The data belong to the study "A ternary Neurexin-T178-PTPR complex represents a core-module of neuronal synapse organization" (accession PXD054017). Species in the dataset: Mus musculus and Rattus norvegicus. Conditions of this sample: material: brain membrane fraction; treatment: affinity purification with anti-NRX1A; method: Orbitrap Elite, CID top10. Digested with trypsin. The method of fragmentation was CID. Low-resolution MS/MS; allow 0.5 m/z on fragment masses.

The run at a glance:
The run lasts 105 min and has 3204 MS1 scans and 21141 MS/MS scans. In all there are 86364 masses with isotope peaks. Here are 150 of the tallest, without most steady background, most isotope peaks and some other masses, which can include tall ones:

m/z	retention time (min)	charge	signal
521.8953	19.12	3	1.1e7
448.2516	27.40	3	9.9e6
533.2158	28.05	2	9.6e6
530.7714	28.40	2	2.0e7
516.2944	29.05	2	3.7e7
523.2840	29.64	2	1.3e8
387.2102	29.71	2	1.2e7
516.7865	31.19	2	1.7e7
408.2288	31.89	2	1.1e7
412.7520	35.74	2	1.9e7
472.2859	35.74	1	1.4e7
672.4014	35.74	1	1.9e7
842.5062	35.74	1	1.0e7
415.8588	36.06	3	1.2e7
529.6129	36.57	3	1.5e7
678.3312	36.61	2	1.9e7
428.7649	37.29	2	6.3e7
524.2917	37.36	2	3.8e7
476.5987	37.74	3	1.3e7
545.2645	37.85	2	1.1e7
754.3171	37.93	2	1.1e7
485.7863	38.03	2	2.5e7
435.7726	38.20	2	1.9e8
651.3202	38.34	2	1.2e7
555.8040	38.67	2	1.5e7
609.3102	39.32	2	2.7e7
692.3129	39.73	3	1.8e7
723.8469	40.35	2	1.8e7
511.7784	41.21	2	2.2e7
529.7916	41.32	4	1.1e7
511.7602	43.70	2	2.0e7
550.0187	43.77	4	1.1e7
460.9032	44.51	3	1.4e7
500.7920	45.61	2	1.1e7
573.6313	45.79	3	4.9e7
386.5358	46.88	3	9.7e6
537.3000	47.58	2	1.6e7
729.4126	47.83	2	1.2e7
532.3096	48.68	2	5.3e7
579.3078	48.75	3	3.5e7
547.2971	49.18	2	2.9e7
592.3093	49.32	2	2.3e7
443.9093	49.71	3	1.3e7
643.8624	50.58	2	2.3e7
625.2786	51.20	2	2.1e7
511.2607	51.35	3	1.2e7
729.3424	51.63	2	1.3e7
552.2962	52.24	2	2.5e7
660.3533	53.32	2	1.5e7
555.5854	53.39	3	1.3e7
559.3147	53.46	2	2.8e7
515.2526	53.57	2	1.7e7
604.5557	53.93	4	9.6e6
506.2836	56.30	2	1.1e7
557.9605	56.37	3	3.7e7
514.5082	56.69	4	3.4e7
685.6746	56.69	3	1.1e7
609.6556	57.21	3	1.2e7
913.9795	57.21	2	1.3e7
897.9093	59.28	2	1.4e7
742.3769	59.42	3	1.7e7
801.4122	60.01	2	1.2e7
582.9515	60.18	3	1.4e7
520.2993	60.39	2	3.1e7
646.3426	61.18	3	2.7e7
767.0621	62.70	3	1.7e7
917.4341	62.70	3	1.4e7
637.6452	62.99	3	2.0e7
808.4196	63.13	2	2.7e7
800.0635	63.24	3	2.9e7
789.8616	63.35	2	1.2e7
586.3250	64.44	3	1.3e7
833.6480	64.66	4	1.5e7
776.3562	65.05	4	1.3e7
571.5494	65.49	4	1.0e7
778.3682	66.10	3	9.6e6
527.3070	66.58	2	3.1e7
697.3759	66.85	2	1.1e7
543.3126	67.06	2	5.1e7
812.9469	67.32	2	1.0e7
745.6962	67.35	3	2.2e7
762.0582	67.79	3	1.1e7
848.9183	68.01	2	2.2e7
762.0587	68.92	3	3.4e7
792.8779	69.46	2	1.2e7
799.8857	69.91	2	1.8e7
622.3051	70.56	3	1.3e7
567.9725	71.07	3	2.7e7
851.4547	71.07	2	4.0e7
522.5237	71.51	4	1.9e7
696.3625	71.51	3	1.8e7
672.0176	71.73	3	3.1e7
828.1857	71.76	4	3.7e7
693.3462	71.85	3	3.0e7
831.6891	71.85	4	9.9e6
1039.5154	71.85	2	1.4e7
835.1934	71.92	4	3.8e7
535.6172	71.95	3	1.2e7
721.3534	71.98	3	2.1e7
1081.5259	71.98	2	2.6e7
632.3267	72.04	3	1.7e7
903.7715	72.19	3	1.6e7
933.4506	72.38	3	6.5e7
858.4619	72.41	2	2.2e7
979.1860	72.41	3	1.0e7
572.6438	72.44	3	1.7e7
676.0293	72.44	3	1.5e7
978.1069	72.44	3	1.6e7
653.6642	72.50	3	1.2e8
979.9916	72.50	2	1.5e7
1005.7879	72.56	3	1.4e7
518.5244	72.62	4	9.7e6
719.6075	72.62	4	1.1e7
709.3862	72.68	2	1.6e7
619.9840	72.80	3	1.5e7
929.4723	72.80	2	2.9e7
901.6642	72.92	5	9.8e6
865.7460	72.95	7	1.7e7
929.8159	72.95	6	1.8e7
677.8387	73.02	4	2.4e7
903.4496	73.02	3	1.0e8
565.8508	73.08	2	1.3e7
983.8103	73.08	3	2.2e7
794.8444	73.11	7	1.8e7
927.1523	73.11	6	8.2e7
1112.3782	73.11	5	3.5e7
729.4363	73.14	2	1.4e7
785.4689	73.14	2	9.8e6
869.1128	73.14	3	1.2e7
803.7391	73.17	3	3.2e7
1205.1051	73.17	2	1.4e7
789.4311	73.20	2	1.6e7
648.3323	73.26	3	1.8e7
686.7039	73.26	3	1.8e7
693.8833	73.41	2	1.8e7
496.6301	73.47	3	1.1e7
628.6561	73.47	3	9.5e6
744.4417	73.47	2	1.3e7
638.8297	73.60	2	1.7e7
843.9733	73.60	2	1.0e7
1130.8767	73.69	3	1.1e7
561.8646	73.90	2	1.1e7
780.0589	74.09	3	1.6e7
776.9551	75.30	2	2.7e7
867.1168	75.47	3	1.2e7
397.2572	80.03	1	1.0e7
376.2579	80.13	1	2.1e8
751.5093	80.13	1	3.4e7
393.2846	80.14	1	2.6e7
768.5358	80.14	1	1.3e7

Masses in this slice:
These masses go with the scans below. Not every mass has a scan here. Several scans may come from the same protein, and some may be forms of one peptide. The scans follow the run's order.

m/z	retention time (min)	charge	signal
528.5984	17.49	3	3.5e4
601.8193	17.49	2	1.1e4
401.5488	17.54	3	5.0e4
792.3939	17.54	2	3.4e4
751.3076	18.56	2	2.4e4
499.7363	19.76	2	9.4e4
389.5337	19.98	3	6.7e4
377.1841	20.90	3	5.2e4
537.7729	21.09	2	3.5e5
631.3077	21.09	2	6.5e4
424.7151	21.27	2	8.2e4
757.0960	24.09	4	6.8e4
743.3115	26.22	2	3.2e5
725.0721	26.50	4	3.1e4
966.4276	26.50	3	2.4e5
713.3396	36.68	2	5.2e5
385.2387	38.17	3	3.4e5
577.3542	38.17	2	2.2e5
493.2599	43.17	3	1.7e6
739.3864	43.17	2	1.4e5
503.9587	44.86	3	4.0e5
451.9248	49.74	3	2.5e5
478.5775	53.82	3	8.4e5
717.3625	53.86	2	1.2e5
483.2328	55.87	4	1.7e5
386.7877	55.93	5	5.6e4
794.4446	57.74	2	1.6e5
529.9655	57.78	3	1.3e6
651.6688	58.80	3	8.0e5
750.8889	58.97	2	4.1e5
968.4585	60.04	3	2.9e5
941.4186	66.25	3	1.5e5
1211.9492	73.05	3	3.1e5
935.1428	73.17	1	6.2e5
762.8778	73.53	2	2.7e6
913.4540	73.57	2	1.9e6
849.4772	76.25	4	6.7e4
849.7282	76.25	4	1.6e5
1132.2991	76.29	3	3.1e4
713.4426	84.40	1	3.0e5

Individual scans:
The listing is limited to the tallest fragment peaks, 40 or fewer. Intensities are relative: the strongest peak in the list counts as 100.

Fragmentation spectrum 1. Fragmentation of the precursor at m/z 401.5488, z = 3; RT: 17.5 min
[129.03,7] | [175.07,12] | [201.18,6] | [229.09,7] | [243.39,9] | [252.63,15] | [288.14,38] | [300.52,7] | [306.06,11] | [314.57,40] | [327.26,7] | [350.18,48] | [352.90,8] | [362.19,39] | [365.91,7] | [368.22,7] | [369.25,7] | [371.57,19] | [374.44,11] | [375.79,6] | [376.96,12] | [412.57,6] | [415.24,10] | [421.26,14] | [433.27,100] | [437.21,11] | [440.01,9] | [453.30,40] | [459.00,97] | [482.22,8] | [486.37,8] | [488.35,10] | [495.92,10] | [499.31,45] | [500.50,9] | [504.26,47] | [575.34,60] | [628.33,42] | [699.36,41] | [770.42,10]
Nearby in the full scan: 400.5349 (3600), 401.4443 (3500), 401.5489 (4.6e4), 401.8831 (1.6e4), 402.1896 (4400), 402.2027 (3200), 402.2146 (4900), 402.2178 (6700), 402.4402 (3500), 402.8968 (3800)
Suggested sequence: KEQLEAAASQK (firm)
Ion assignments:
252.63	y(5)(2+)
288.14	y(6)(2+)
314.57	b(5)(2+)
350.18	b(6)(2+)
352.90	y(7)(2+)
362.19	y(3)
368.22	b(3)-H2O
369.25	b(3)-NH3
376.96	b(7)-H2O(2+)
415.24	y(4)-H2O
421.26	b(8)(2+)
433.27	y(4)
482.22	b(4)-NH3
499.31	b(4)
500.50	b(4) 13C
504.26	y(5)
575.34	y(6)
628.33	b(5)
699.36	b(6)
770.42	b(7)

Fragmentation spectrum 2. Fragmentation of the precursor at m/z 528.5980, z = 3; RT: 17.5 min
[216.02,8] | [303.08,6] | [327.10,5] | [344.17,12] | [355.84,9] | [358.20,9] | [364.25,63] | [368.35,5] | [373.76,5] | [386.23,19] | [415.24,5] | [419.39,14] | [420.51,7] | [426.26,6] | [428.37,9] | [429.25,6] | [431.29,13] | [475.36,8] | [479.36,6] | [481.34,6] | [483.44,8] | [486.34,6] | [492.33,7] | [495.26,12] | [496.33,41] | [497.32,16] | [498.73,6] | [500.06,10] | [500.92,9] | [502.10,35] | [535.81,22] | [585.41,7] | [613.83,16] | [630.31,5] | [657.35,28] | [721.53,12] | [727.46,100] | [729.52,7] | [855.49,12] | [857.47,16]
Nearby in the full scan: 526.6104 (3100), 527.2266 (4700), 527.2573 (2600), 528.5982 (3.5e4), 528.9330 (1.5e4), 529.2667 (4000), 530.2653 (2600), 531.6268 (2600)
Suggested sequence: AAQSGVSQQPQAQQR (firm)
Ion assignments:
303.08	y(2)
358.20	b(4)
364.25	y(6)(2+)
415.24	b(5)
428.37	y(7)(2+)
431.29	y(3)
486.34	a(6)
492.33	y(8)(2+)
496.33	b(6)-H2O
535.81	y(9)(2+)
585.41	y(10)(2+)
613.83	y(11)(2+)
630.31	y(5)
657.35	y(12)(2+)
721.53	y(13)(2+)
727.46	y(6)
729.52	b(8)
855.49	y(7)
857.47	b(9)

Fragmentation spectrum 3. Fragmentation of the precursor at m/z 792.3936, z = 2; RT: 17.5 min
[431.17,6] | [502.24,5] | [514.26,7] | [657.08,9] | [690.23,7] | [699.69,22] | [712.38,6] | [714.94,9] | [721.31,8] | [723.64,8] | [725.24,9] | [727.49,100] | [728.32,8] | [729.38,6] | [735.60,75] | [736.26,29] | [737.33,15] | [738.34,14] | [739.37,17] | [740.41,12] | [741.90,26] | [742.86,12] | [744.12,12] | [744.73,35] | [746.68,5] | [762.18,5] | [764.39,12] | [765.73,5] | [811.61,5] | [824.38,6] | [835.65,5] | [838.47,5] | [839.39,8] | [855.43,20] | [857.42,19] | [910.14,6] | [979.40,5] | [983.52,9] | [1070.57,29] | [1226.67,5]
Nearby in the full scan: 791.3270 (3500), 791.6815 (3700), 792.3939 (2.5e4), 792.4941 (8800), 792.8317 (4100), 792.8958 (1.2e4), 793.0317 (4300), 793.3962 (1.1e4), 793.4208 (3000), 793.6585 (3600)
Same neutral mass as scan 2, at another charge and at about the same time. The peaks in common include scan 2's b(8), b(9), y(3), y(6), y(7) and y(13)(2+).
Suggested sequence: AAQSGVSQQPQAQQR (firm)
Ion assignments:
431.17	y(3)
502.24	y(4)
514.26	b(6)
712.38	b(8)-NH3
721.31	y(13)(2+)
727.49	y(6)
728.32	y(6) 13C
729.38	b(8)
838.47	y(7)-NH3
839.39	b(9)-H2O
855.43	y(7)
857.42	b(9)
983.52	y(8)
1070.57	y(9)
1226.67	y(11)

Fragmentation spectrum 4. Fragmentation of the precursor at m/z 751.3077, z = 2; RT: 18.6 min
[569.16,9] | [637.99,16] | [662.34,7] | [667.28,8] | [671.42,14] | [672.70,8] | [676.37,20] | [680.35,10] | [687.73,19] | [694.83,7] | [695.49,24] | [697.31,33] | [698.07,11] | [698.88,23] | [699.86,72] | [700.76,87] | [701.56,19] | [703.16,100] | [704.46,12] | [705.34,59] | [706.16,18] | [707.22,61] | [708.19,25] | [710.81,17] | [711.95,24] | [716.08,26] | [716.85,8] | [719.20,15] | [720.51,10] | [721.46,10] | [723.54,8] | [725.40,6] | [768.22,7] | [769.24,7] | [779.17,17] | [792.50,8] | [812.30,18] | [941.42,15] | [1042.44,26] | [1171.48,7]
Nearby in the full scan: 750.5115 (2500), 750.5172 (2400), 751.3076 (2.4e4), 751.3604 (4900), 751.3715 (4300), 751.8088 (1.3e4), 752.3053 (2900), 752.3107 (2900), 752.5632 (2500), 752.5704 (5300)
Suggested sequence: AATSETEDQSM(+15.99)MGK (tentative) / AATSETEDQSMM(+15.99)GK (tentative)
Too few site-determining ions to place the modification firmly.
Ion assignments, assuming the first:
569.16	y(5)
662.34	a(7)
680.35	y(12)(2+) or y(6)-NH3
697.31	y(6)
716.08	y(13)(2+)
812.30	y(7)
941.42	y(8)
1042.44	y(9)
1171.48	y(10)

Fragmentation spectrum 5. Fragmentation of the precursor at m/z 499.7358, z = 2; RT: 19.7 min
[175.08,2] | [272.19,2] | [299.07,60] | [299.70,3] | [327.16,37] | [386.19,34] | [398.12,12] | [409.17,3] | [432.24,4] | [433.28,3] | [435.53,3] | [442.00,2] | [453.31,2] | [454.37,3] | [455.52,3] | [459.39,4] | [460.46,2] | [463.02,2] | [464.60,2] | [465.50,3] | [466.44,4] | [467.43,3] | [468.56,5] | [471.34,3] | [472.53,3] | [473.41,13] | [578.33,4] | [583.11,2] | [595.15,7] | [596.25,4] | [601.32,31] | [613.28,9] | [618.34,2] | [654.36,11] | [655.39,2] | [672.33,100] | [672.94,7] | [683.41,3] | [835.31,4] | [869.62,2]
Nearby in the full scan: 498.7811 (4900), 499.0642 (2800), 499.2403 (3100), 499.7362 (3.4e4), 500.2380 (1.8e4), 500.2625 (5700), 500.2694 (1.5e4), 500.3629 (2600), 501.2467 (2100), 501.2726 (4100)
Suggested sequence: YYATNPNR (firm)
Ion assignments:
175.08	y(1)
272.19	y(2)-NH3
299.07	a(2)
327.16	b(2)
386.19	y(3)
398.12	b(3)
595.15	b(5)-H2O
601.32	y(5)
613.28	b(5)
654.36	y(6)-H2O
672.33	y(6)
835.31	y(7)

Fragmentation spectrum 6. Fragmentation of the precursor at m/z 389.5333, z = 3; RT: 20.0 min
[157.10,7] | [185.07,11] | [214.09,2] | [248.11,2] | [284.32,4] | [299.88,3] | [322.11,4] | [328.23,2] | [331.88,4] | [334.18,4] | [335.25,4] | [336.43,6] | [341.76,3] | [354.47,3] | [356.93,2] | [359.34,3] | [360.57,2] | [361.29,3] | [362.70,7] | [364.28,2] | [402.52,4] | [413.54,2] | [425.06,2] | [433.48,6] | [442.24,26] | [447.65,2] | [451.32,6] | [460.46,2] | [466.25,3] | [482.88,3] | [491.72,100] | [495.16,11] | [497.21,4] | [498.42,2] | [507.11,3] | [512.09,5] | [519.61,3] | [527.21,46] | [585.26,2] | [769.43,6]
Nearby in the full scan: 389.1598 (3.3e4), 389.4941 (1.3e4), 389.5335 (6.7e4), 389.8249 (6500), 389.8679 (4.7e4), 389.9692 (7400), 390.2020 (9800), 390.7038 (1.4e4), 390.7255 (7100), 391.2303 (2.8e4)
Suggested sequence: IAVNPSSHGER (firm)
Ion assignments:
185.07	b(2)
361.29	y(3)
442.24	y(8)(2+)
491.72	y(9)(2+)
495.16	b(5)
527.21	y(10)(2+)
585.26	y(5)
769.43	y(7)

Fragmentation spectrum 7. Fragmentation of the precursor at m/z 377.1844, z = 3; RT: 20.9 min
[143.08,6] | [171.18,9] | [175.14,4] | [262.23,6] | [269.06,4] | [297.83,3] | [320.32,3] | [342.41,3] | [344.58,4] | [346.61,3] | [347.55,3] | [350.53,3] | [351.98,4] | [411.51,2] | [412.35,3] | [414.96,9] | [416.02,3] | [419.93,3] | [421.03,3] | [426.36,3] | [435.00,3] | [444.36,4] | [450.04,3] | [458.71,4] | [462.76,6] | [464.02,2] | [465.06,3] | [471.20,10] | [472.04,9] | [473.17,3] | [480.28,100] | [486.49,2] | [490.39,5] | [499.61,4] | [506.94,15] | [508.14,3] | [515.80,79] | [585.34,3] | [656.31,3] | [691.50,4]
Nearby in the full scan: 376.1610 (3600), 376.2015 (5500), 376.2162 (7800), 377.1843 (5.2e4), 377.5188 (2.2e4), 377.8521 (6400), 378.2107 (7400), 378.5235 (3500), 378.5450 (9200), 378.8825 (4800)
Suggested sequence: VAMHNSDLSR (firm)
Ion assignments:
171.18	b(2)
175.14	y(1)
262.23	y(2)
414.96	y(7)(2+)
471.20	y(8)-H2O(2+)
480.28	y(8)(2+)
490.39	y(4)
506.94	y(9)-H2O(2+)
515.80	y(9)(2+)
691.50	y(6)

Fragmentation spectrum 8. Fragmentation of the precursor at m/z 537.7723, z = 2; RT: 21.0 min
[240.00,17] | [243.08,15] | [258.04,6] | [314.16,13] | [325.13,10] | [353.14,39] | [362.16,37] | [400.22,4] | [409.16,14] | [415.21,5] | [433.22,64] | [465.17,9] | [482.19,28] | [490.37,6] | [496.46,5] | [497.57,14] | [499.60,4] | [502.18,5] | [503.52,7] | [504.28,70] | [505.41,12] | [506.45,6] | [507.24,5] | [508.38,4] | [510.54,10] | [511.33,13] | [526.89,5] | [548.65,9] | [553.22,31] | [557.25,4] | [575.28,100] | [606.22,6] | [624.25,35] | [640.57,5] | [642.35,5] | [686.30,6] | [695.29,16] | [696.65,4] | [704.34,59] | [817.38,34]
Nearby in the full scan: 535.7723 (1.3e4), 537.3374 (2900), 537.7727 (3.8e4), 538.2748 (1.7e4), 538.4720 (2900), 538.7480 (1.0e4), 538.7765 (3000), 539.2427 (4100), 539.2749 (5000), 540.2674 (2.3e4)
Relative to scan 1, the neutral mass is about 128.09 Da lighter. The peaks in common include that scan's y(3), y(4), y(5) and y(6). Shifted by that mass: that scan's b(7) to 642.35 (b(6) here).
Suggested sequence: EQLEAAASQK (firm)
Ion assignments:
240.00	b(2)-H2O
258.04	b(2)
353.14	b(3)-H2O or y(7)(2+)
362.16	y(3)
400.22	y(8)-H2O(2+)
409.16	y(8)(2+)
415.21	y(4)-H2O
433.22	y(4)
482.19	b(4)-H2O
504.28	y(5)
505.41	y(5) 13C
553.22	b(5)-H2O
557.25	y(6)-H2O
575.28	y(6)
624.25	b(6)-H2O
642.35	b(6)
686.30	y(7)-H2O
695.29	b(7)-H2O
704.34	y(7)
817.38	y(8)

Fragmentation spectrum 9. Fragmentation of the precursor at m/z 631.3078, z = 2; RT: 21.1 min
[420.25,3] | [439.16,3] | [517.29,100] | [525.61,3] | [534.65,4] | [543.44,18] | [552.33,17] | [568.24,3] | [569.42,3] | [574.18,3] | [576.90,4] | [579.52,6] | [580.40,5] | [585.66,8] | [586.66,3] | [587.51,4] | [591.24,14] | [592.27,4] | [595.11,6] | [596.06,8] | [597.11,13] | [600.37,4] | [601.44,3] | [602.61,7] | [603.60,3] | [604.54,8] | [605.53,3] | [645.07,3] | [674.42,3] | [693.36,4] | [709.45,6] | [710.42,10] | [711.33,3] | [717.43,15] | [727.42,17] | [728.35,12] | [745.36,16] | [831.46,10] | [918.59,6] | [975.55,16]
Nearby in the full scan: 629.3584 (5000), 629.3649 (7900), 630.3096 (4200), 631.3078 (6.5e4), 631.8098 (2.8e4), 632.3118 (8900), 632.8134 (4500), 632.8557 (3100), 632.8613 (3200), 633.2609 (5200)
Suggested sequence: ASQGSNSLPSSAR (firm)
Ion assignments:
420.25	y(4)
517.29	y(5)
543.44	y(11)-H2O(2+)
552.33	y(11)(2+)
717.43	y(7)
727.42	b(8)-H2O
745.36	b(8)
831.46	y(8)
918.59	y(9)
975.55	y(10)

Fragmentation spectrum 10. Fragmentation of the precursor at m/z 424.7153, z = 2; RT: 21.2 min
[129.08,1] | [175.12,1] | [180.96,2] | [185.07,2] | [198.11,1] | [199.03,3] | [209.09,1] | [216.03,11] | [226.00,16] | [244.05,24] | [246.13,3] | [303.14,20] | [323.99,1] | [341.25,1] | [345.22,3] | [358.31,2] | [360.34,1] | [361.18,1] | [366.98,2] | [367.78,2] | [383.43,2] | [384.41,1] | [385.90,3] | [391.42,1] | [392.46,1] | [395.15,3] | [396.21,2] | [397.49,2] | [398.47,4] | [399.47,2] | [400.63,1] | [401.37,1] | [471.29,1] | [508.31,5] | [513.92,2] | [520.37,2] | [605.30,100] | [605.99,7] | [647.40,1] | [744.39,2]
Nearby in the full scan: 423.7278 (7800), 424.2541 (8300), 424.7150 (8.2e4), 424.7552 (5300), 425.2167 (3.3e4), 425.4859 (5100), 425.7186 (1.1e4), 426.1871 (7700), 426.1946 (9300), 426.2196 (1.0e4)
Suggested sequence: NEPYVAR (firm)
Ion assignments:
216.03	a(2)
226.00	b(2)-H2O
244.05	b(2)
246.13	y(2)
303.14	y(5)(2+)
345.22	y(3)
508.31	y(4)
605.30	y(5)

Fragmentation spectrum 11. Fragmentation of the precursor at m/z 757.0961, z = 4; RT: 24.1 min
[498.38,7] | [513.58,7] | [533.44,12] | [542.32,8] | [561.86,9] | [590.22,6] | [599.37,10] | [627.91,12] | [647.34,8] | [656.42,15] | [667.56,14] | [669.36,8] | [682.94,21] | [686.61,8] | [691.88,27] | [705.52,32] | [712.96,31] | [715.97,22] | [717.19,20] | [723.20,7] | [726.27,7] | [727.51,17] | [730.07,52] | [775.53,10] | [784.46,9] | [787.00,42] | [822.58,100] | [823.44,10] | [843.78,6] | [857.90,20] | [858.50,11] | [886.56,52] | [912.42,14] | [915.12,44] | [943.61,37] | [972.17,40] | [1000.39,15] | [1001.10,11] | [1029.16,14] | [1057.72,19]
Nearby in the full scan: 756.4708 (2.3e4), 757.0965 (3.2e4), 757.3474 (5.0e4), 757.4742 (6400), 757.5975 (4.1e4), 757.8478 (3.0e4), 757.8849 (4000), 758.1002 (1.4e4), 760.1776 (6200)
Suggested sequence: RAAGAAGGGGGEGGGGGGGAANPAGGDSAVAGDEERK (good)
Ion assignments:
498.38	b(6)
542.32	b(15)(2+)
599.37	b(17)(2+)
627.91	b(18)(2+)
647.34	b(19)-H2O(2+)
656.42	b(19)(2+)
667.56	y(23)(3+)
669.36	b(9)
682.94	b(20)-H2O(2+)
686.61	y(24)(3+)
691.88	b(20)(2+)
705.52	y(25)(3+)
726.27	b(10)
727.51	b(21)(2+)
730.07	y(15)(2+)
775.53	b(22)-H2O(2+)
784.46	b(22)(2+)
822.58	y(17)(2+)
857.90	y(18)(2+)
886.56	y(19)(2+)
912.42	b(12)
915.12	y(20)(2+)
943.61	y(21)(2+)
972.17	y(22)(2+)
1000.39	y(23)(2+)
1029.16	y(24)(2+)
1057.72	y(25)(2+)

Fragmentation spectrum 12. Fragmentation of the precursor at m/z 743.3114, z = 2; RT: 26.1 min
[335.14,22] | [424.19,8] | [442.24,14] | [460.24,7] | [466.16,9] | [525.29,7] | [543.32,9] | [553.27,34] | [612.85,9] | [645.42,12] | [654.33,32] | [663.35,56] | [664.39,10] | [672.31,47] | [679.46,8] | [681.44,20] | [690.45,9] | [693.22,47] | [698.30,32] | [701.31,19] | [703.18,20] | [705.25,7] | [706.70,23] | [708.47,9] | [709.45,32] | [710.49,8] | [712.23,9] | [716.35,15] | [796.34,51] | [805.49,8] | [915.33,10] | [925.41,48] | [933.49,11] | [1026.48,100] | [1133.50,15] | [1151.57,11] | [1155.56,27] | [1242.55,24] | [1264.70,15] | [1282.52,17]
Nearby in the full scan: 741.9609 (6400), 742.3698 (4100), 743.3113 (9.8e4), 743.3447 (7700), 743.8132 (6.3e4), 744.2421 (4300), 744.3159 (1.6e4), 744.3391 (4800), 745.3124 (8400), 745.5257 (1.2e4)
Suggested sequence: AATSETEDQSMMGK (firm)
Ion assignments:
335.14	y(3)
442.24	b(5)-H2O
460.24	b(5)
466.16	y(4)
543.32	b(6)-H2O
553.27	y(5)
612.85	y(11)-H2O(2+)
663.35	y(6)-H2O or y(12)-H2O(2+)
672.31	y(12)(2+) or b(7)-H2O
681.44	y(6)
690.45	b(7)
796.34	y(7)
805.49	b(8)
915.33	b(9)-H2O
925.41	y(8)
933.49	b(9)
1026.48	y(9)
1133.50	b(11)-H2O
1151.57	b(11)
1155.56	y(10)
1242.55	y(11)
1282.52	b(12)

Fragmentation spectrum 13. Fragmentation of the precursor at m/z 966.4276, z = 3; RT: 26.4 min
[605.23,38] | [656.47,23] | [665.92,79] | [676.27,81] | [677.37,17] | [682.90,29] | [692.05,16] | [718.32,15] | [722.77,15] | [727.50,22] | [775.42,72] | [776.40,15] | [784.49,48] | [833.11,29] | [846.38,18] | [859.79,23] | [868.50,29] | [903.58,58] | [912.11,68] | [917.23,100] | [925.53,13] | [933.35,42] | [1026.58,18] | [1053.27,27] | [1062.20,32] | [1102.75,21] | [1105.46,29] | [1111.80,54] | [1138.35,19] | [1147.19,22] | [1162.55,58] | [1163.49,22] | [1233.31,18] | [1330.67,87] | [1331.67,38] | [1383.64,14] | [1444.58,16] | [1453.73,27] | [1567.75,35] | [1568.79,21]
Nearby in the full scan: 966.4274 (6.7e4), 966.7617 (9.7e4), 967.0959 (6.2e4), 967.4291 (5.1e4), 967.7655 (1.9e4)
Against scan 11, this peptide measures about 128.09 Da lighter. The peaks in common include that scan's b(19)(2+), b(20)(2+), b(21)(2+) and b(22)(2+). Moved by the same mass, divided by the ion's charge: that scan's y(15)(2+) to 665.92 (y(14)(2+) here).
Suggested sequence: RAAGAAGGGGGEGGGGGGGAANPAGGDSAVAGDEER (good)
Ion assignments:
605.23	y(5)
656.47	b(19)(2+)
665.92	y(14)(2+)
676.27	y(6)
677.37	y(6) 13C
682.90	b(20)-H2O(2+)
692.05	b(20)(2+)
718.32	b(21)-H2O(2+)
722.77	y(15)(2+)
727.50	b(21)(2+)
775.42	y(7)
776.40	y(7) 13C
784.49	b(22)(2+)
833.11	b(23)(2+)
846.38	y(8)
868.50	b(24)(2+)
925.53	b(26)(2+)
933.35	y(9)
1026.58	b(14) or b(28)(2+)
1062.20	b(29)(2+)
1102.75	b(30)-H2O(2+)
1105.46	y(11)
1111.80	b(30)(2+)
1147.19	b(31)(2+)
1162.55	y(12)
1163.49	y(12) 13C
1233.31	b(33)(2+)
1330.67	y(14)
1331.67	y(14) 13C
1444.58	y(15)
1453.73	b(21)
1567.75	b(22)
1568.79	b(22) 13C

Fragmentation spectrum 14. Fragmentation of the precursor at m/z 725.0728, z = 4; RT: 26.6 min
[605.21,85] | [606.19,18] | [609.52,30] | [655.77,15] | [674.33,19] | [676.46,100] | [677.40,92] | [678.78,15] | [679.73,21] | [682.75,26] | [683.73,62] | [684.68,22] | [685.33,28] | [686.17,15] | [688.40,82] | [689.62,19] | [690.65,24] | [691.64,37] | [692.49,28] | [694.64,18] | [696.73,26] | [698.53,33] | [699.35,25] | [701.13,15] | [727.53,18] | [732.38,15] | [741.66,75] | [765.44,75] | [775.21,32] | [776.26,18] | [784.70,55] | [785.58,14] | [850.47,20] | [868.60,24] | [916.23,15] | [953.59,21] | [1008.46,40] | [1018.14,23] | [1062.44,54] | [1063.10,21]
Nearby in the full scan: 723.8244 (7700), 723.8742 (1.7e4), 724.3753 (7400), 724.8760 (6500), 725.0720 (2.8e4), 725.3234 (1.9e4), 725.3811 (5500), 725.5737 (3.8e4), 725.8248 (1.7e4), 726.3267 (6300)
The same neutral mass as scan 13, in a different charge state and at about the same time. The peaks in common include that scan's b(20)(2+), b(21)(2+), b(22)(2+), b(24)(2+), b(29)(2+), y(5), y(6) and y(7).
Suggested sequence: RAAGAAGGGGGEGGGGGGGAANPAGGDSAVAGDEER (tentative)
Ion assignments:
605.21	y(5)
606.19	y(5) 13C
676.46	y(6)
691.64	b(20)(2+)
727.53	b(21)(2+)
775.21	y(7)
776.26	y(7) 13C
784.70	b(22)(2+)
868.60	b(24)(2+)
1008.46	b(14)-H2O
1062.44	b(29)(2+)

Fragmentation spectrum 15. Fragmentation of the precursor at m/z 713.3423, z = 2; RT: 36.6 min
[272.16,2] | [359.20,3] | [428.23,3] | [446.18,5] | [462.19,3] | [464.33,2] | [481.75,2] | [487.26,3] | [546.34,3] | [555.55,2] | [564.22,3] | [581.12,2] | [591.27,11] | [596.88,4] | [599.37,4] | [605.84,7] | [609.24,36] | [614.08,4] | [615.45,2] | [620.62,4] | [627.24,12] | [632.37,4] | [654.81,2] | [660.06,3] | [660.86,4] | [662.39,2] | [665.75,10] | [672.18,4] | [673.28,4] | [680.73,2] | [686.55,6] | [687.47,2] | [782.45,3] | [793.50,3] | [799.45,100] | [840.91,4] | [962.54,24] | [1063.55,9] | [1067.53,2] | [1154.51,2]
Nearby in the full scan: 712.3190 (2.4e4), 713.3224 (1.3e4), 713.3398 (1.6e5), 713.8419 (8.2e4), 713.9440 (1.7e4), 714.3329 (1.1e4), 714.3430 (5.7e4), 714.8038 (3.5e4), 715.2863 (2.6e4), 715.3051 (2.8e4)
Suggested sequence: GSAFTYPSQQSPR (firm)
Ion assignments:
272.16	y(2)
359.20	y(3)
446.18	b(5)-H2O
464.33	b(5)
487.26	y(4)
599.37	a(6)
605.84	y(10)(2+)
609.24	b(6)-H2O
615.45	y(5)
627.24	b(6)
782.45	y(7)-NH3
793.50	b(8)-H2O
799.45	y(7)
962.54	y(8)
1063.55	y(9)
1067.53	b(10)
1154.51	b(11)

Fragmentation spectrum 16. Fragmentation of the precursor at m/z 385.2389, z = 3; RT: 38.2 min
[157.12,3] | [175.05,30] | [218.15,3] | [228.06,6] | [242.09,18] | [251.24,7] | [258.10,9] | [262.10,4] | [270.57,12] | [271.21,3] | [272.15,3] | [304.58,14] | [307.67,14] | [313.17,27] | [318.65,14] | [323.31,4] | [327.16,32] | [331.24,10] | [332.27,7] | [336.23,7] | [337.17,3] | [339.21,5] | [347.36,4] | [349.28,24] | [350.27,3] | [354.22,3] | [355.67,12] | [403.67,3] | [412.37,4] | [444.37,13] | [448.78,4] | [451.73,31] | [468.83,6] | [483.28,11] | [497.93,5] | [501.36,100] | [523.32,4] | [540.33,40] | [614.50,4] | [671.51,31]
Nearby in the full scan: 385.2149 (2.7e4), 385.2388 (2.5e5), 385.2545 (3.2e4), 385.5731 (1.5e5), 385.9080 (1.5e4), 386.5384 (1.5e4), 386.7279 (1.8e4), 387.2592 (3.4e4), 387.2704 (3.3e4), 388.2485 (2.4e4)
Suggested sequence: RTPQGIGLLAK (firm)
Ion assignments:
218.15	y(2)
242.09	b(4)(2+)
251.24	y(5)(2+)
258.10	b(2)
270.57	b(5)(2+)
307.67	y(6)(2+)
313.17	y(3)-H2O
327.16	b(6)(2+) or a(3)
331.24	y(3)
336.23	y(7)(2+)
355.67	b(7)(2+)
412.37	b(8)(2+)
444.37	y(4)
448.78	y(9)(2+)
468.83	b(9)(2+)
483.28	b(4)
501.36	y(5)
523.32	b(5)-NH3
540.33	b(5)
614.50	y(6)
671.51	y(7)

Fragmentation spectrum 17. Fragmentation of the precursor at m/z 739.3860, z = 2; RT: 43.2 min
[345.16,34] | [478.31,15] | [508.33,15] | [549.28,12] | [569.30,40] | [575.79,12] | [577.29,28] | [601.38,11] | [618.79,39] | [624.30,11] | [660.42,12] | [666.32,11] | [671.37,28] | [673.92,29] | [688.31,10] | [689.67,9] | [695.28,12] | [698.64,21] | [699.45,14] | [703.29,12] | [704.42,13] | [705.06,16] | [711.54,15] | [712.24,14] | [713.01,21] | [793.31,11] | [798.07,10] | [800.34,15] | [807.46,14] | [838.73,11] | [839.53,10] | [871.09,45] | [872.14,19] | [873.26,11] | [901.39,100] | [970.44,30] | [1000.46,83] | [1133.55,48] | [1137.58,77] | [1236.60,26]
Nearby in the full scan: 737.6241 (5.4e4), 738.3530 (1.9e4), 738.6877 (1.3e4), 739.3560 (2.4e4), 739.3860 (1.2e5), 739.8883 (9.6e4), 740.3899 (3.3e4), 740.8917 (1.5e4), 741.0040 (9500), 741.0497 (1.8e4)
Suggested sequence: LQVHVTEYYPTK (firm)
Ion assignments:
345.16	y(3)
478.31	b(4)
508.33	y(4)
549.28	a(5)
569.30	y(9)(2+)
577.29	b(5)
618.79	y(10)(2+)
660.42	b(6)-H2O
666.32	b(11)(2+)
671.37	y(5)
800.34	y(6)
807.46	b(7)
901.39	y(7)
970.44	b(8)
1000.46	y(8)
1133.55	b(9)
1137.58	y(9)
1236.60	y(10)

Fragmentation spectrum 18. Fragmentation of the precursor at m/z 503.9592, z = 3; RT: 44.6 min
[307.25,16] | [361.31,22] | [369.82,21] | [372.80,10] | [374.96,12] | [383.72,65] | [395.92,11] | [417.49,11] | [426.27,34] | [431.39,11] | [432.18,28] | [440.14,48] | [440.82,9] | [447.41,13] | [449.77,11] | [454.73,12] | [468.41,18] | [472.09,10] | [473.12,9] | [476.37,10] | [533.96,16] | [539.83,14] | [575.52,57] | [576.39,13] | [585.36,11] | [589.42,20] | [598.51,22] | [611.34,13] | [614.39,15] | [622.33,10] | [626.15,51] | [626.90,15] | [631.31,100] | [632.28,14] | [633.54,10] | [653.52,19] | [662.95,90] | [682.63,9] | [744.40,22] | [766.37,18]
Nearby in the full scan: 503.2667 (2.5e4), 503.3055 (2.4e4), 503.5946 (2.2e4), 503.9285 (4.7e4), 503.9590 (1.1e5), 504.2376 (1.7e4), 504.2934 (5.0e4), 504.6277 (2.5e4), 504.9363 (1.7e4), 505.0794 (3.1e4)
Suggested sequence: RKPAAELIQAAWR (good)
Ion assignments:
361.31	y(2)
372.80	y(6)(2+)
383.72	b(7)(2+)
432.18	y(3)
440.14	b(8)(2+)
539.83	b(10)(2+)
575.52	b(11)(2+)
631.31	y(5)
632.28	y(5) 13C
744.40	y(6)
766.37	b(7)

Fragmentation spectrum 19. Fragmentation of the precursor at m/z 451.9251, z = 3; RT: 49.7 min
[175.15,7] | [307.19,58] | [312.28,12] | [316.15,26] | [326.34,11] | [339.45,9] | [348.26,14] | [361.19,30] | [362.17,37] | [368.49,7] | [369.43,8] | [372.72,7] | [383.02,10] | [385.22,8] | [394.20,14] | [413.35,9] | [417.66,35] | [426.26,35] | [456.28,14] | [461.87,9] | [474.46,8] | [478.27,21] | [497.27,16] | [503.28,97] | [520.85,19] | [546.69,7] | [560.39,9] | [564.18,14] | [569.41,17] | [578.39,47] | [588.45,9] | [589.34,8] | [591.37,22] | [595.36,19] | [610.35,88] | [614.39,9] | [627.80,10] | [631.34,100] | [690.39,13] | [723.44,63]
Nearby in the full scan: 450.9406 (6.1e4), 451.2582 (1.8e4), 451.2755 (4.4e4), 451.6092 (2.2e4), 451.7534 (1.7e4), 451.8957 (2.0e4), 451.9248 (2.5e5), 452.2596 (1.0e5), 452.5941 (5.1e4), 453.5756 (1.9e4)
Relative to scan 18, this peptide measures about 156.10 Da lighter. Shared peaks include scan 18's y(2), y(5) and y(6)(2+). Shifted by that mass, divided by the ion's charge: that scan's b(7) to 610.35 (b(6) here), b(8)(2+) to 362.17 (b(7)(2+) here), b(10)(2+) to 461.87 (b(9)(2+) here).
Suggested sequence: KPAAELIQAAWR (firm)
Ion assignments:
175.15	y(1)
316.15	y(5)(2+)
361.19	y(2)
362.17	b(7)(2+)
372.72	y(6)(2+)
426.26	b(8)(2+)
461.87	b(9)(2+)
497.27	b(5)
503.28	y(4)
610.35	b(6)
631.34	y(5)
723.44	b(7)

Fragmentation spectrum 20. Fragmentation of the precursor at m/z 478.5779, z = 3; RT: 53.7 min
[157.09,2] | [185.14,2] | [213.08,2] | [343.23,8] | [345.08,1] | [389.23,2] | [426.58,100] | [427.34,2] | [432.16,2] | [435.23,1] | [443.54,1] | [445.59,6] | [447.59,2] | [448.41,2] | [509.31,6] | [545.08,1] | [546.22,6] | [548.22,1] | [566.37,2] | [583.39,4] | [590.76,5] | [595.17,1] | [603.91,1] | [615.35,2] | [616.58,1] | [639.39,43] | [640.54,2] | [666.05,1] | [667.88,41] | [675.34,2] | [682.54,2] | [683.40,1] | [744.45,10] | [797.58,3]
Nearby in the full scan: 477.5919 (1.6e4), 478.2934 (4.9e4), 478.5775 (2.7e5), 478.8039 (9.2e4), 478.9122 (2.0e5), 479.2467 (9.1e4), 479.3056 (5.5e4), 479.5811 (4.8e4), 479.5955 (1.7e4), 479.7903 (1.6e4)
Suggested sequence: VGPYGFFAHDPVK (firm)
Ion assignments:
157.09	b(2)
343.23	y(3)
426.58	y(11)(3+)
445.59	y(12)(3+)
509.31	y(9)(2+)
546.22	b(10)(2+)
590.76	y(10)(2+)
639.39	y(11)(2+)
667.88	y(12)(2+)

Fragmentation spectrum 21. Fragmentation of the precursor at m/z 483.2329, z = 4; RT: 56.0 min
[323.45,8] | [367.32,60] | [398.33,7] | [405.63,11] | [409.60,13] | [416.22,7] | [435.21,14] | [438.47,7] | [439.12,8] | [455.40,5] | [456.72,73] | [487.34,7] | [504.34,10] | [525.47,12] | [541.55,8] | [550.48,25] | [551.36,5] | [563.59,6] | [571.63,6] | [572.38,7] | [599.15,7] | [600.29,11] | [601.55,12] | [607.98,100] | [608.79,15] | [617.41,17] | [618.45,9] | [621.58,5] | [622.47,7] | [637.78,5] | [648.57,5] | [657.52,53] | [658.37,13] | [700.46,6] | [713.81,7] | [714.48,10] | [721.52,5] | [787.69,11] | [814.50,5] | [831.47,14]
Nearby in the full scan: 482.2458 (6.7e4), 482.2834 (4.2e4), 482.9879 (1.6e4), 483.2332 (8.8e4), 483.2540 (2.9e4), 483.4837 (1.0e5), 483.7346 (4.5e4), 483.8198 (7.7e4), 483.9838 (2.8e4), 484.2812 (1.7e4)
Suggested sequence: KLDFLVDMHMQHMER (firm)
Ion assignments:
367.32	y(8)(3+) or b(9)(3+)
435.21	y(3)
487.34	b(4)-NH3
504.34	b(4)
525.47	y(12)(3+)
550.48	b(9)(2+) or y(8)(2+)
572.38	y(4)
600.29	b(5)-NH3
601.55	y(14)(3+)
607.98	y(9)(2+)
617.41	b(5)
618.45	b(5) 13C
657.52	y(10)(2+)
700.46	y(5)
713.81	y(11)(2+)
787.69	y(12)(2+)
831.47	b(7) or y(6)

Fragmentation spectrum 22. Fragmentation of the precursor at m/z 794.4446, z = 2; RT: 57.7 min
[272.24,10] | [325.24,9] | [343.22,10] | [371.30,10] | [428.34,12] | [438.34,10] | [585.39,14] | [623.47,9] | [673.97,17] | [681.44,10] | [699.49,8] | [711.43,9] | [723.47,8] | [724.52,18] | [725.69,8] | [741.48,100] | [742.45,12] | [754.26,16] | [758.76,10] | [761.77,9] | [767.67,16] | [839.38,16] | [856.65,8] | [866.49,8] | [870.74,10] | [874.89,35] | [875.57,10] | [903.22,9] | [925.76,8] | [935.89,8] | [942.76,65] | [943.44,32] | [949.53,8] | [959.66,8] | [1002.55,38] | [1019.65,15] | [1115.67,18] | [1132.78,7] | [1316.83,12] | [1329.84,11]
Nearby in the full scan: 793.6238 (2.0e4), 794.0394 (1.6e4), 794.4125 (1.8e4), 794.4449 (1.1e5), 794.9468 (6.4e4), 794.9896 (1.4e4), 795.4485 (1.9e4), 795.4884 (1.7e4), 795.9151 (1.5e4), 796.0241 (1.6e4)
Suggested sequence: IQTLIYDALERPR (firm)
Ion assignments:
272.24	y(2)
325.24	b(3)-H2O
343.22	b(3)
371.30	y(6)(2+)
428.34	y(3)
438.34	b(4)-H2O
623.47	y(10)(2+)
673.97	y(11)(2+)
723.47	y(6)-H2O
724.52	y(6)-NH3
725.69	y(6)-NH3 13C
741.48	y(6)
742.45	y(6) 13C
856.65	y(7)
1002.55	y(8)-NH3
1019.65	y(8)
1115.67	y(9)-NH3
1316.83	b(11)
1329.84	y(11)-NH3

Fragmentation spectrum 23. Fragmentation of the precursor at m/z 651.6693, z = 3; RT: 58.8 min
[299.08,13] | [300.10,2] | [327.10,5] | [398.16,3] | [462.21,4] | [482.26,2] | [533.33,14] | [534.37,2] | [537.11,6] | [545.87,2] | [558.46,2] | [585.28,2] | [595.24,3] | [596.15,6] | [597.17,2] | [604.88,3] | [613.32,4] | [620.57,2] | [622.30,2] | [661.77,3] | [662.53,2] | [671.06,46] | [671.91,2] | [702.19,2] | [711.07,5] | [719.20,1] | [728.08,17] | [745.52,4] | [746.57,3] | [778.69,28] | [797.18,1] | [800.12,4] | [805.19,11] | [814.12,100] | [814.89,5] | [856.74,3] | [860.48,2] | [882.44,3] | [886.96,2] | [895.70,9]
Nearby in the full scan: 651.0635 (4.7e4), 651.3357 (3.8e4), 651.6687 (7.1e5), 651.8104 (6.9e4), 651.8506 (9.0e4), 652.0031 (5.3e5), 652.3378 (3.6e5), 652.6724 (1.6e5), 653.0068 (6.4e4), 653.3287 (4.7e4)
Relative to scan 5, the neutral mass is about 954.53 Da heavier. The peaks in common include that scan's b(2), b(3) and b(5).
Suggested sequence: YYATNPNRLDLVATWR (firm)
Ion assignments:
299.08	a(2)
327.10	b(2)
398.16	b(3)
462.21	y(3)
533.33	y(4)
534.37	y(4) 13C
595.24	b(5)-H2O
604.88	b(10)(2+)
613.32	b(5)
671.06	y(11)(2+)
711.07	b(12)(2+)
728.08	y(12)(2+)
745.52	y(6)
778.69	y(13)(2+)
805.19	y(14)-H2O(2+)
814.12	y(14)(2+)
860.48	y(7)
895.70	y(15)(2+)

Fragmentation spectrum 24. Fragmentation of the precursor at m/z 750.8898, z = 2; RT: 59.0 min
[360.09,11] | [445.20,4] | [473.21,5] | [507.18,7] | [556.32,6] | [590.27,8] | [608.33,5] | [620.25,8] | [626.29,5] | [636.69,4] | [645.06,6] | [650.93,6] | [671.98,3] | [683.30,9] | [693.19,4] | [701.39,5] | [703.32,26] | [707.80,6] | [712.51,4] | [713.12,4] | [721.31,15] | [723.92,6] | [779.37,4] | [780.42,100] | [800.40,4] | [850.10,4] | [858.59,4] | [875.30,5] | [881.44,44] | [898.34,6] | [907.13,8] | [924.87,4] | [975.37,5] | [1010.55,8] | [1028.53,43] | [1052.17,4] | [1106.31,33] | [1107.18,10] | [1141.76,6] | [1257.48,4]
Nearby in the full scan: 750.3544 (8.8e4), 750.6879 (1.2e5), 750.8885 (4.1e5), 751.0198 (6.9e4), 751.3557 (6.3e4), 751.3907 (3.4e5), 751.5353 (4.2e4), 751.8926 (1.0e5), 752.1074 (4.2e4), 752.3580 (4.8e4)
Suggested sequence: IDMIFTPGPPSTPK (firm)
Ion assignments:
360.09	b(3)
445.20	a(4)
473.21	b(4)
608.33	y(6)-H2O
620.25	b(5)
626.29	y(6)
683.30	y(7)
703.32	b(6)-H2O
721.31	b(6)
780.42	y(8)
800.40	b(7)-H2O
875.30	b(8)
881.44	y(9)
1010.55	y(10)-H2O
1028.53	y(10)
1257.48	b(12)

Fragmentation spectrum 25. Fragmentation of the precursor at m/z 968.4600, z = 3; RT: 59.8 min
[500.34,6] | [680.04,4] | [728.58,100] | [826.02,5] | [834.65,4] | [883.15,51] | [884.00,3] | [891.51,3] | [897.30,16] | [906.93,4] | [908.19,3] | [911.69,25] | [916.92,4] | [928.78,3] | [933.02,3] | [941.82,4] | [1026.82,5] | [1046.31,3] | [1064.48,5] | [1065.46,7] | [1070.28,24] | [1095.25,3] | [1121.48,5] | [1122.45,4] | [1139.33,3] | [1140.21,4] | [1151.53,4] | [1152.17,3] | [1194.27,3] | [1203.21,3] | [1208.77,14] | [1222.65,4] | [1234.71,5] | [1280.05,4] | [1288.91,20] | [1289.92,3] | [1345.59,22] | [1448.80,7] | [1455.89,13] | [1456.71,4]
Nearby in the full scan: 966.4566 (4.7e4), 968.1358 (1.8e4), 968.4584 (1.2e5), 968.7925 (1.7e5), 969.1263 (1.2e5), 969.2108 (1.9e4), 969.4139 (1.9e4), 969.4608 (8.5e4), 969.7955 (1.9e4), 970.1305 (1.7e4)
Suggested sequence: TIIC(+57.02)NYSETGPPDPPYSFHQVPIDR (firm)
Ion assignments:
500.34	y(4)
680.04	y(11)(2+)
728.58	y(12)(2+)
883.15	y(15)(2+)
897.30	y(23)(3+)
911.69	y(16)(2+)
1026.82	y(18)(2+)
1070.28	y(19)(2+)
1208.77	y(21)(2+)
1288.91	y(22)(2+)
1345.59	y(23)(2+)
1448.80	b(13)
1455.89	y(12)
1456.71	y(12) 13C

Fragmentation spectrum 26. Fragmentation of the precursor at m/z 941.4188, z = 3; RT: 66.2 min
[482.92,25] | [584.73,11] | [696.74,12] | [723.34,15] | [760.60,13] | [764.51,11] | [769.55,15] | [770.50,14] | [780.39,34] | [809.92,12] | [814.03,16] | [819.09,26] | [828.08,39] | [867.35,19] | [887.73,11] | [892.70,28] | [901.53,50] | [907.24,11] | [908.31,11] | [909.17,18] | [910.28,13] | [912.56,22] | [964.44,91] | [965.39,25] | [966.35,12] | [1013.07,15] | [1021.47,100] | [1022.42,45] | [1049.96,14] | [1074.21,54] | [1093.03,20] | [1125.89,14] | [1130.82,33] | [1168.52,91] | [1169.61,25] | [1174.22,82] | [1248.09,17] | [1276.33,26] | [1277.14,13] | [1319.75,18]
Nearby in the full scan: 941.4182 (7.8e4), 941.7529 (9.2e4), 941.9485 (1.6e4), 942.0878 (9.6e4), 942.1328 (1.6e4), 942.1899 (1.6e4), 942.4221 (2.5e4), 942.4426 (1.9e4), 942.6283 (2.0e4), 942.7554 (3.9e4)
Suggested sequence: SPSGFSISQDRDDYVFGPSGGSSWMR (firm)
Ion assignments:
482.92	y(9)(2+)
584.73	y(11)(2+)
696.74	b(13)(2+)
723.34	y(6)
764.51	y(14)-H2O(2+)
769.55	b(14)-H2O(2+)
780.39	y(7)
819.09	b(15)-H2O(2+)
828.08	b(15)(2+)
867.35	y(8)
901.53	b(16)(2+)
909.17	y(16)(2+)
912.56	y(25)(3+)
964.44	y(9)
965.39	y(9) 13C
1013.07	b(19)-H2O(2+)
1021.47	y(10)
1022.42	y(10) 13C
1074.21	y(19)(2+)
1130.82	y(20)(2+)
1168.52	y(11)
1169.61	y(11) 13C
1174.22	y(21)(2+)
1276.33	y(23)(2+)
1319.75	y(24)(2+)

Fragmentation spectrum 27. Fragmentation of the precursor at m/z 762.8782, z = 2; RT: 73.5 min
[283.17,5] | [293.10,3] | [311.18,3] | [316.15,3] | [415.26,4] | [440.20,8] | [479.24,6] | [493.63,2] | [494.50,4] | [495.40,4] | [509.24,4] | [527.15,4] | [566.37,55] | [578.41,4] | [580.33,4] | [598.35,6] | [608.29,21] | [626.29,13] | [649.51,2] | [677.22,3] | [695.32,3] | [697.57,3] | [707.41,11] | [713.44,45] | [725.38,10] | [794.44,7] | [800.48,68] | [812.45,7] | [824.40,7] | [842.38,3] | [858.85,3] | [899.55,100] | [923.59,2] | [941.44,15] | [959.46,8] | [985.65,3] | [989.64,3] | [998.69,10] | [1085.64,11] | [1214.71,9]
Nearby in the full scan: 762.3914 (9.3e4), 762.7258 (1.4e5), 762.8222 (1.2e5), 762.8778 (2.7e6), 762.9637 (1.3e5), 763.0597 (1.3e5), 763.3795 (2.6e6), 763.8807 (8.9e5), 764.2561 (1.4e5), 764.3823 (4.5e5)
Suggested sequence: FYESVVSFPFFR (firm)
Ion assignments:
283.17	a(2)
293.10	b(2)-H2O
311.18	b(2)
440.20	b(3)
509.24	b(4)-H2O
527.15	b(4)
566.37	y(4)
598.35	a(5)
608.29	b(5)-H2O
626.29	b(5)
707.41	b(6)-H2O
713.44	y(5)
725.38	b(6)
794.44	b(7)-H2O
800.48	y(6)
812.45	b(7)
899.55	y(7)
941.44	b(8)-H2O
959.46	b(8)
998.69	y(8)
1085.64	y(9)
1214.71	y(10)

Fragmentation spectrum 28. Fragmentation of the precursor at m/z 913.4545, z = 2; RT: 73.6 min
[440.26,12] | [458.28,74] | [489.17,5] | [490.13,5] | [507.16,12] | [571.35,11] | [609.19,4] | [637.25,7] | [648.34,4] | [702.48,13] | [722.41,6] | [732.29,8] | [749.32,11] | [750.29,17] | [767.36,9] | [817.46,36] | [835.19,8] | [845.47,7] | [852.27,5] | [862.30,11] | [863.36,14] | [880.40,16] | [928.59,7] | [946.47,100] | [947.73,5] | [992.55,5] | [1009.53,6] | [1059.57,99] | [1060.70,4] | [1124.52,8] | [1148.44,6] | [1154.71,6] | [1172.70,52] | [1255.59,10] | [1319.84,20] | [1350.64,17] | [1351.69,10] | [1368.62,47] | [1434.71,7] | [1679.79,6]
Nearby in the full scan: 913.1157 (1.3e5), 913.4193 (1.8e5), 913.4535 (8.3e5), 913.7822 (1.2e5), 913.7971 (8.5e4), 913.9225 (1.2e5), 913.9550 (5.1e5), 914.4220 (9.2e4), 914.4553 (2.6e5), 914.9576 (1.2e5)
Suggested sequence: GYGNDFLIEDMIPTLK (firm)
Ion assignments:
440.26	y(4)-H2O
458.28	y(4)
489.17	b(5)-H2O
490.13	b(5)-NH3
507.16	b(5)
571.35	y(5)
637.25	b(6)-NH3
702.48	y(6)
749.32	b(7)-H2O
750.29	b(7)-NH3
767.36	b(7)
817.46	y(7)
862.30	b(8)-H2O
863.36	b(8)-NH3
880.40	b(8)
928.59	y(8)-H2O
946.47	y(8)
992.55	b(9)-NH3
1009.53	b(9)
1059.57	y(9)
1060.70	y(9) 13C
1124.52	b(10)
1154.71	y(10)-H2O
1172.70	y(10)
1255.59	b(11)
1319.84	y(11)
1350.64	b(12)-H2O
1351.69	b(12)-H2O 13C
1368.62	b(12)
1434.71	y(12)
1679.79	b(15)

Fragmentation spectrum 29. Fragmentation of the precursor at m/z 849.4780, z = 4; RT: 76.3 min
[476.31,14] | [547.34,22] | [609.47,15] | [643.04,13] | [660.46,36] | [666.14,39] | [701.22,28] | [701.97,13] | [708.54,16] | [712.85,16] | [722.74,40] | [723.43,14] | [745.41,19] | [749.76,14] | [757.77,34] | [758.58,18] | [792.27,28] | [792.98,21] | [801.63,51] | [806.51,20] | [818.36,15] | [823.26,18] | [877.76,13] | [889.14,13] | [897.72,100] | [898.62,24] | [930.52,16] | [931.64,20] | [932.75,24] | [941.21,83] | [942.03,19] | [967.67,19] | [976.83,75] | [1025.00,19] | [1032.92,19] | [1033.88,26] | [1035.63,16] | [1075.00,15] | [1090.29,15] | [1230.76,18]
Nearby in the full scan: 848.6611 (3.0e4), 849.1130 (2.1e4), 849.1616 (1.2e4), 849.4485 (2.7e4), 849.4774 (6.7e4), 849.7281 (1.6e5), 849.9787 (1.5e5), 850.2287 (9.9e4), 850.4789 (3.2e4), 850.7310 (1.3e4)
Suggested sequence: KPLC(+57.02)MLDIFVLIASVPVVAVGNQGNVLATSLR (good)
Ion assignments:
476.31	y(4)
547.34	y(5)
609.47	b(10)(2+)
660.46	y(6)
666.14	b(11)(2+)
722.74	b(12)(2+)
757.77	b(13)(2+)
801.63	b(14)(2+)
897.72	y(18)(2+)
930.52	y(9)
941.21	y(19)(2+)
967.67	y(20)-H2O(2+)
976.83	y(20)(2+)

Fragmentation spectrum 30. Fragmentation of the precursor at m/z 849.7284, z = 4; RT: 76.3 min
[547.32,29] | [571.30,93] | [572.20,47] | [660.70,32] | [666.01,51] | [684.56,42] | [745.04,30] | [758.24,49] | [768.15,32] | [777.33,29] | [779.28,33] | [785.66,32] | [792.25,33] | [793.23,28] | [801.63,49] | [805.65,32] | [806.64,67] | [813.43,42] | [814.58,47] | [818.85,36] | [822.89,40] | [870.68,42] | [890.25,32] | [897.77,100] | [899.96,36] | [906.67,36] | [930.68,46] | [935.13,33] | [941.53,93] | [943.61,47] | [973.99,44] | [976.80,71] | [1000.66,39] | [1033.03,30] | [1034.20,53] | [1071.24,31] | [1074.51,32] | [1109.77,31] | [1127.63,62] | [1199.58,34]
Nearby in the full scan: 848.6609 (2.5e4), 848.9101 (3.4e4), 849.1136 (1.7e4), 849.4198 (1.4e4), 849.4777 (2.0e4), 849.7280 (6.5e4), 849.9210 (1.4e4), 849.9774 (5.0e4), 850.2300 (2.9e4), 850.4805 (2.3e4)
Suggested sequence: KPLC(+57.02)MLDIFVLIASVPVVAVGNQGNVLATSLR at M+1 (good)
Ion assignments:
547.32	y(5)
666.01	b(11)(2+)
801.63	b(14)(2+)
897.77	y(18)(2+)
899.96	b(16)(2+)
930.68	y(9)
941.53	y(19)(2+)
976.80	y(20)(2+)
1033.03	y(21)(2+)
1034.20	b(19)(2+)

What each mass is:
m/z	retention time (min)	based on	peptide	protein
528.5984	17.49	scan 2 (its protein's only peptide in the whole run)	AAQSGVSQQPQAQQR	Sorbs1 (rests on one peptide)
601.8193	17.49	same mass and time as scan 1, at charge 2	KEQLEAAASQK	Kcnq3
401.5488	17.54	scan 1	KEQLEAAASQK	Kcnq3
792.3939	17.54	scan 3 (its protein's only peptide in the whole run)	AAQSGVSQQPQAQQR	Sorbs1 (rests on one peptide)
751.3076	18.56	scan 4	AATSETEDQSM(+15.99)MGK (site uncertain)	Kcnq3
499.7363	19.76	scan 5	YYATNPNR	Kcnq3
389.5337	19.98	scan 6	IAVNPSSHGER	Dlg5
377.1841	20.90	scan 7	VAMHNSDLSR	Dlg5
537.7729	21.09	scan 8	EQLEAAASQK	Kcnq3
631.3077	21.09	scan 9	ASQGSNSLPSSAR	Dlg5
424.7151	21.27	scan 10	NEPYVAR	Kcnq3
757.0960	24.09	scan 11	RAAGAAGGGGGEGGGGGGGAANPAGGDSAVAGDEERK	Kcnq3
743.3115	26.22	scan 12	AATSETEDQSMMGK	Kcnq3
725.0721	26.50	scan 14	RAAGAAGGGGGEGGGGGGGAANPAGGDSAVAGDEER (uncertain)	Kcnq3, if the peptide is right
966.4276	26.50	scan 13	RAAGAAGGGGGEGGGGGGGAANPAGGDSAVAGDEER	Kcnq3
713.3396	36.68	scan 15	GSAFTYPSQQSPR	Kcnq3
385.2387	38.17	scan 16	RTPQGIGLLAK	Kcnq3
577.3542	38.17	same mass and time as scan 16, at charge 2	RTPQGIGLLAK	Kcnq3
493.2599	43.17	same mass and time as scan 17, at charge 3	LQVHVTEYYPTK	Kcnq3
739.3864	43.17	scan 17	LQVHVTEYYPTK	Kcnq3
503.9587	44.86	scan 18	RKPAAELIQAAWR	Kcnq3
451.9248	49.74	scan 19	KPAAELIQAAWR	Kcnq3
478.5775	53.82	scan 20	VGPYGFFAHDPVK	Kcnq3
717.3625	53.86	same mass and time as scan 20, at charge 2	VGPYGFFAHDPVK	Kcnq3
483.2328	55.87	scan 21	KLDFLVDMHMQHMER	Kcnq3
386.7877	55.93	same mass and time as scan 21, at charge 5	KLDFLVDMHMQHMER	Kcnq3
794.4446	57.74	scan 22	IQTLIYDALERPR	Kcnq3
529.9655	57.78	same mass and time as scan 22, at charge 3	IQTLIYDALERPR	Kcnq3
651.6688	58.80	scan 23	YYATNPNRLDLVATWR	Kcnq3
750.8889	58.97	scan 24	IDMIFTPGPPSTPK	Kcnq3
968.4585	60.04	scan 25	TIIC(+57.02)NYSETGPPDPPYSFHQVPIDR	Kcnq3
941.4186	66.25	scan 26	SPSGFSISQDRDDYVFGPSGGSSWMR	Kcnq3
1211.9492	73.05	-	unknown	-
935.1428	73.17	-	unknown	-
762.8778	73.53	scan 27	FYESVVSFPFFR	Kcnq3
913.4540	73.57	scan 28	GYGNDFLIEDMIPTLK	Kcnq3
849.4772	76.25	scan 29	KPLC(+57.02)MLDIFVLIASVPVVAVGNQGNVLATSLR	Kcnq3
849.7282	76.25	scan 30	KPLC(+57.02)MLDIFVLIASVPVVAVGNQGNVLATSLR at M+1	Kcnq3
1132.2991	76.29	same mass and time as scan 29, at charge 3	KPLC(+57.02)MLDIFVLIASVPVVAVGNQGNVLATSLR	Kcnq3
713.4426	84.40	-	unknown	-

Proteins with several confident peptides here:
- Scans 1, 4, 5, 8, 10, 11, 12, 13, 15, 16, 17, 18, 19, 20, 21, 22, 23, 24, 25, 26, 27, 28, 29 and 30: 22 peptides of Potassium voltage-gated channel subfamily KQT member 3 (Kcnq3, Q8K3F6). These scans cover residues 7-43, 81-91, 108-120, 197-228, 373-424, 502-517, 569-582, 589-622, 636-662, 683-720 and 804-829 of its 873 residues. Scan 14 may belong here too.
- Scans 6, 7 and 9: 3 peptides of Disks large homolog 5 (Dlg5, E9Q9R9). These scans cover residues 328-337, 1248-1260 and 1328-1338 of its 1921 residues.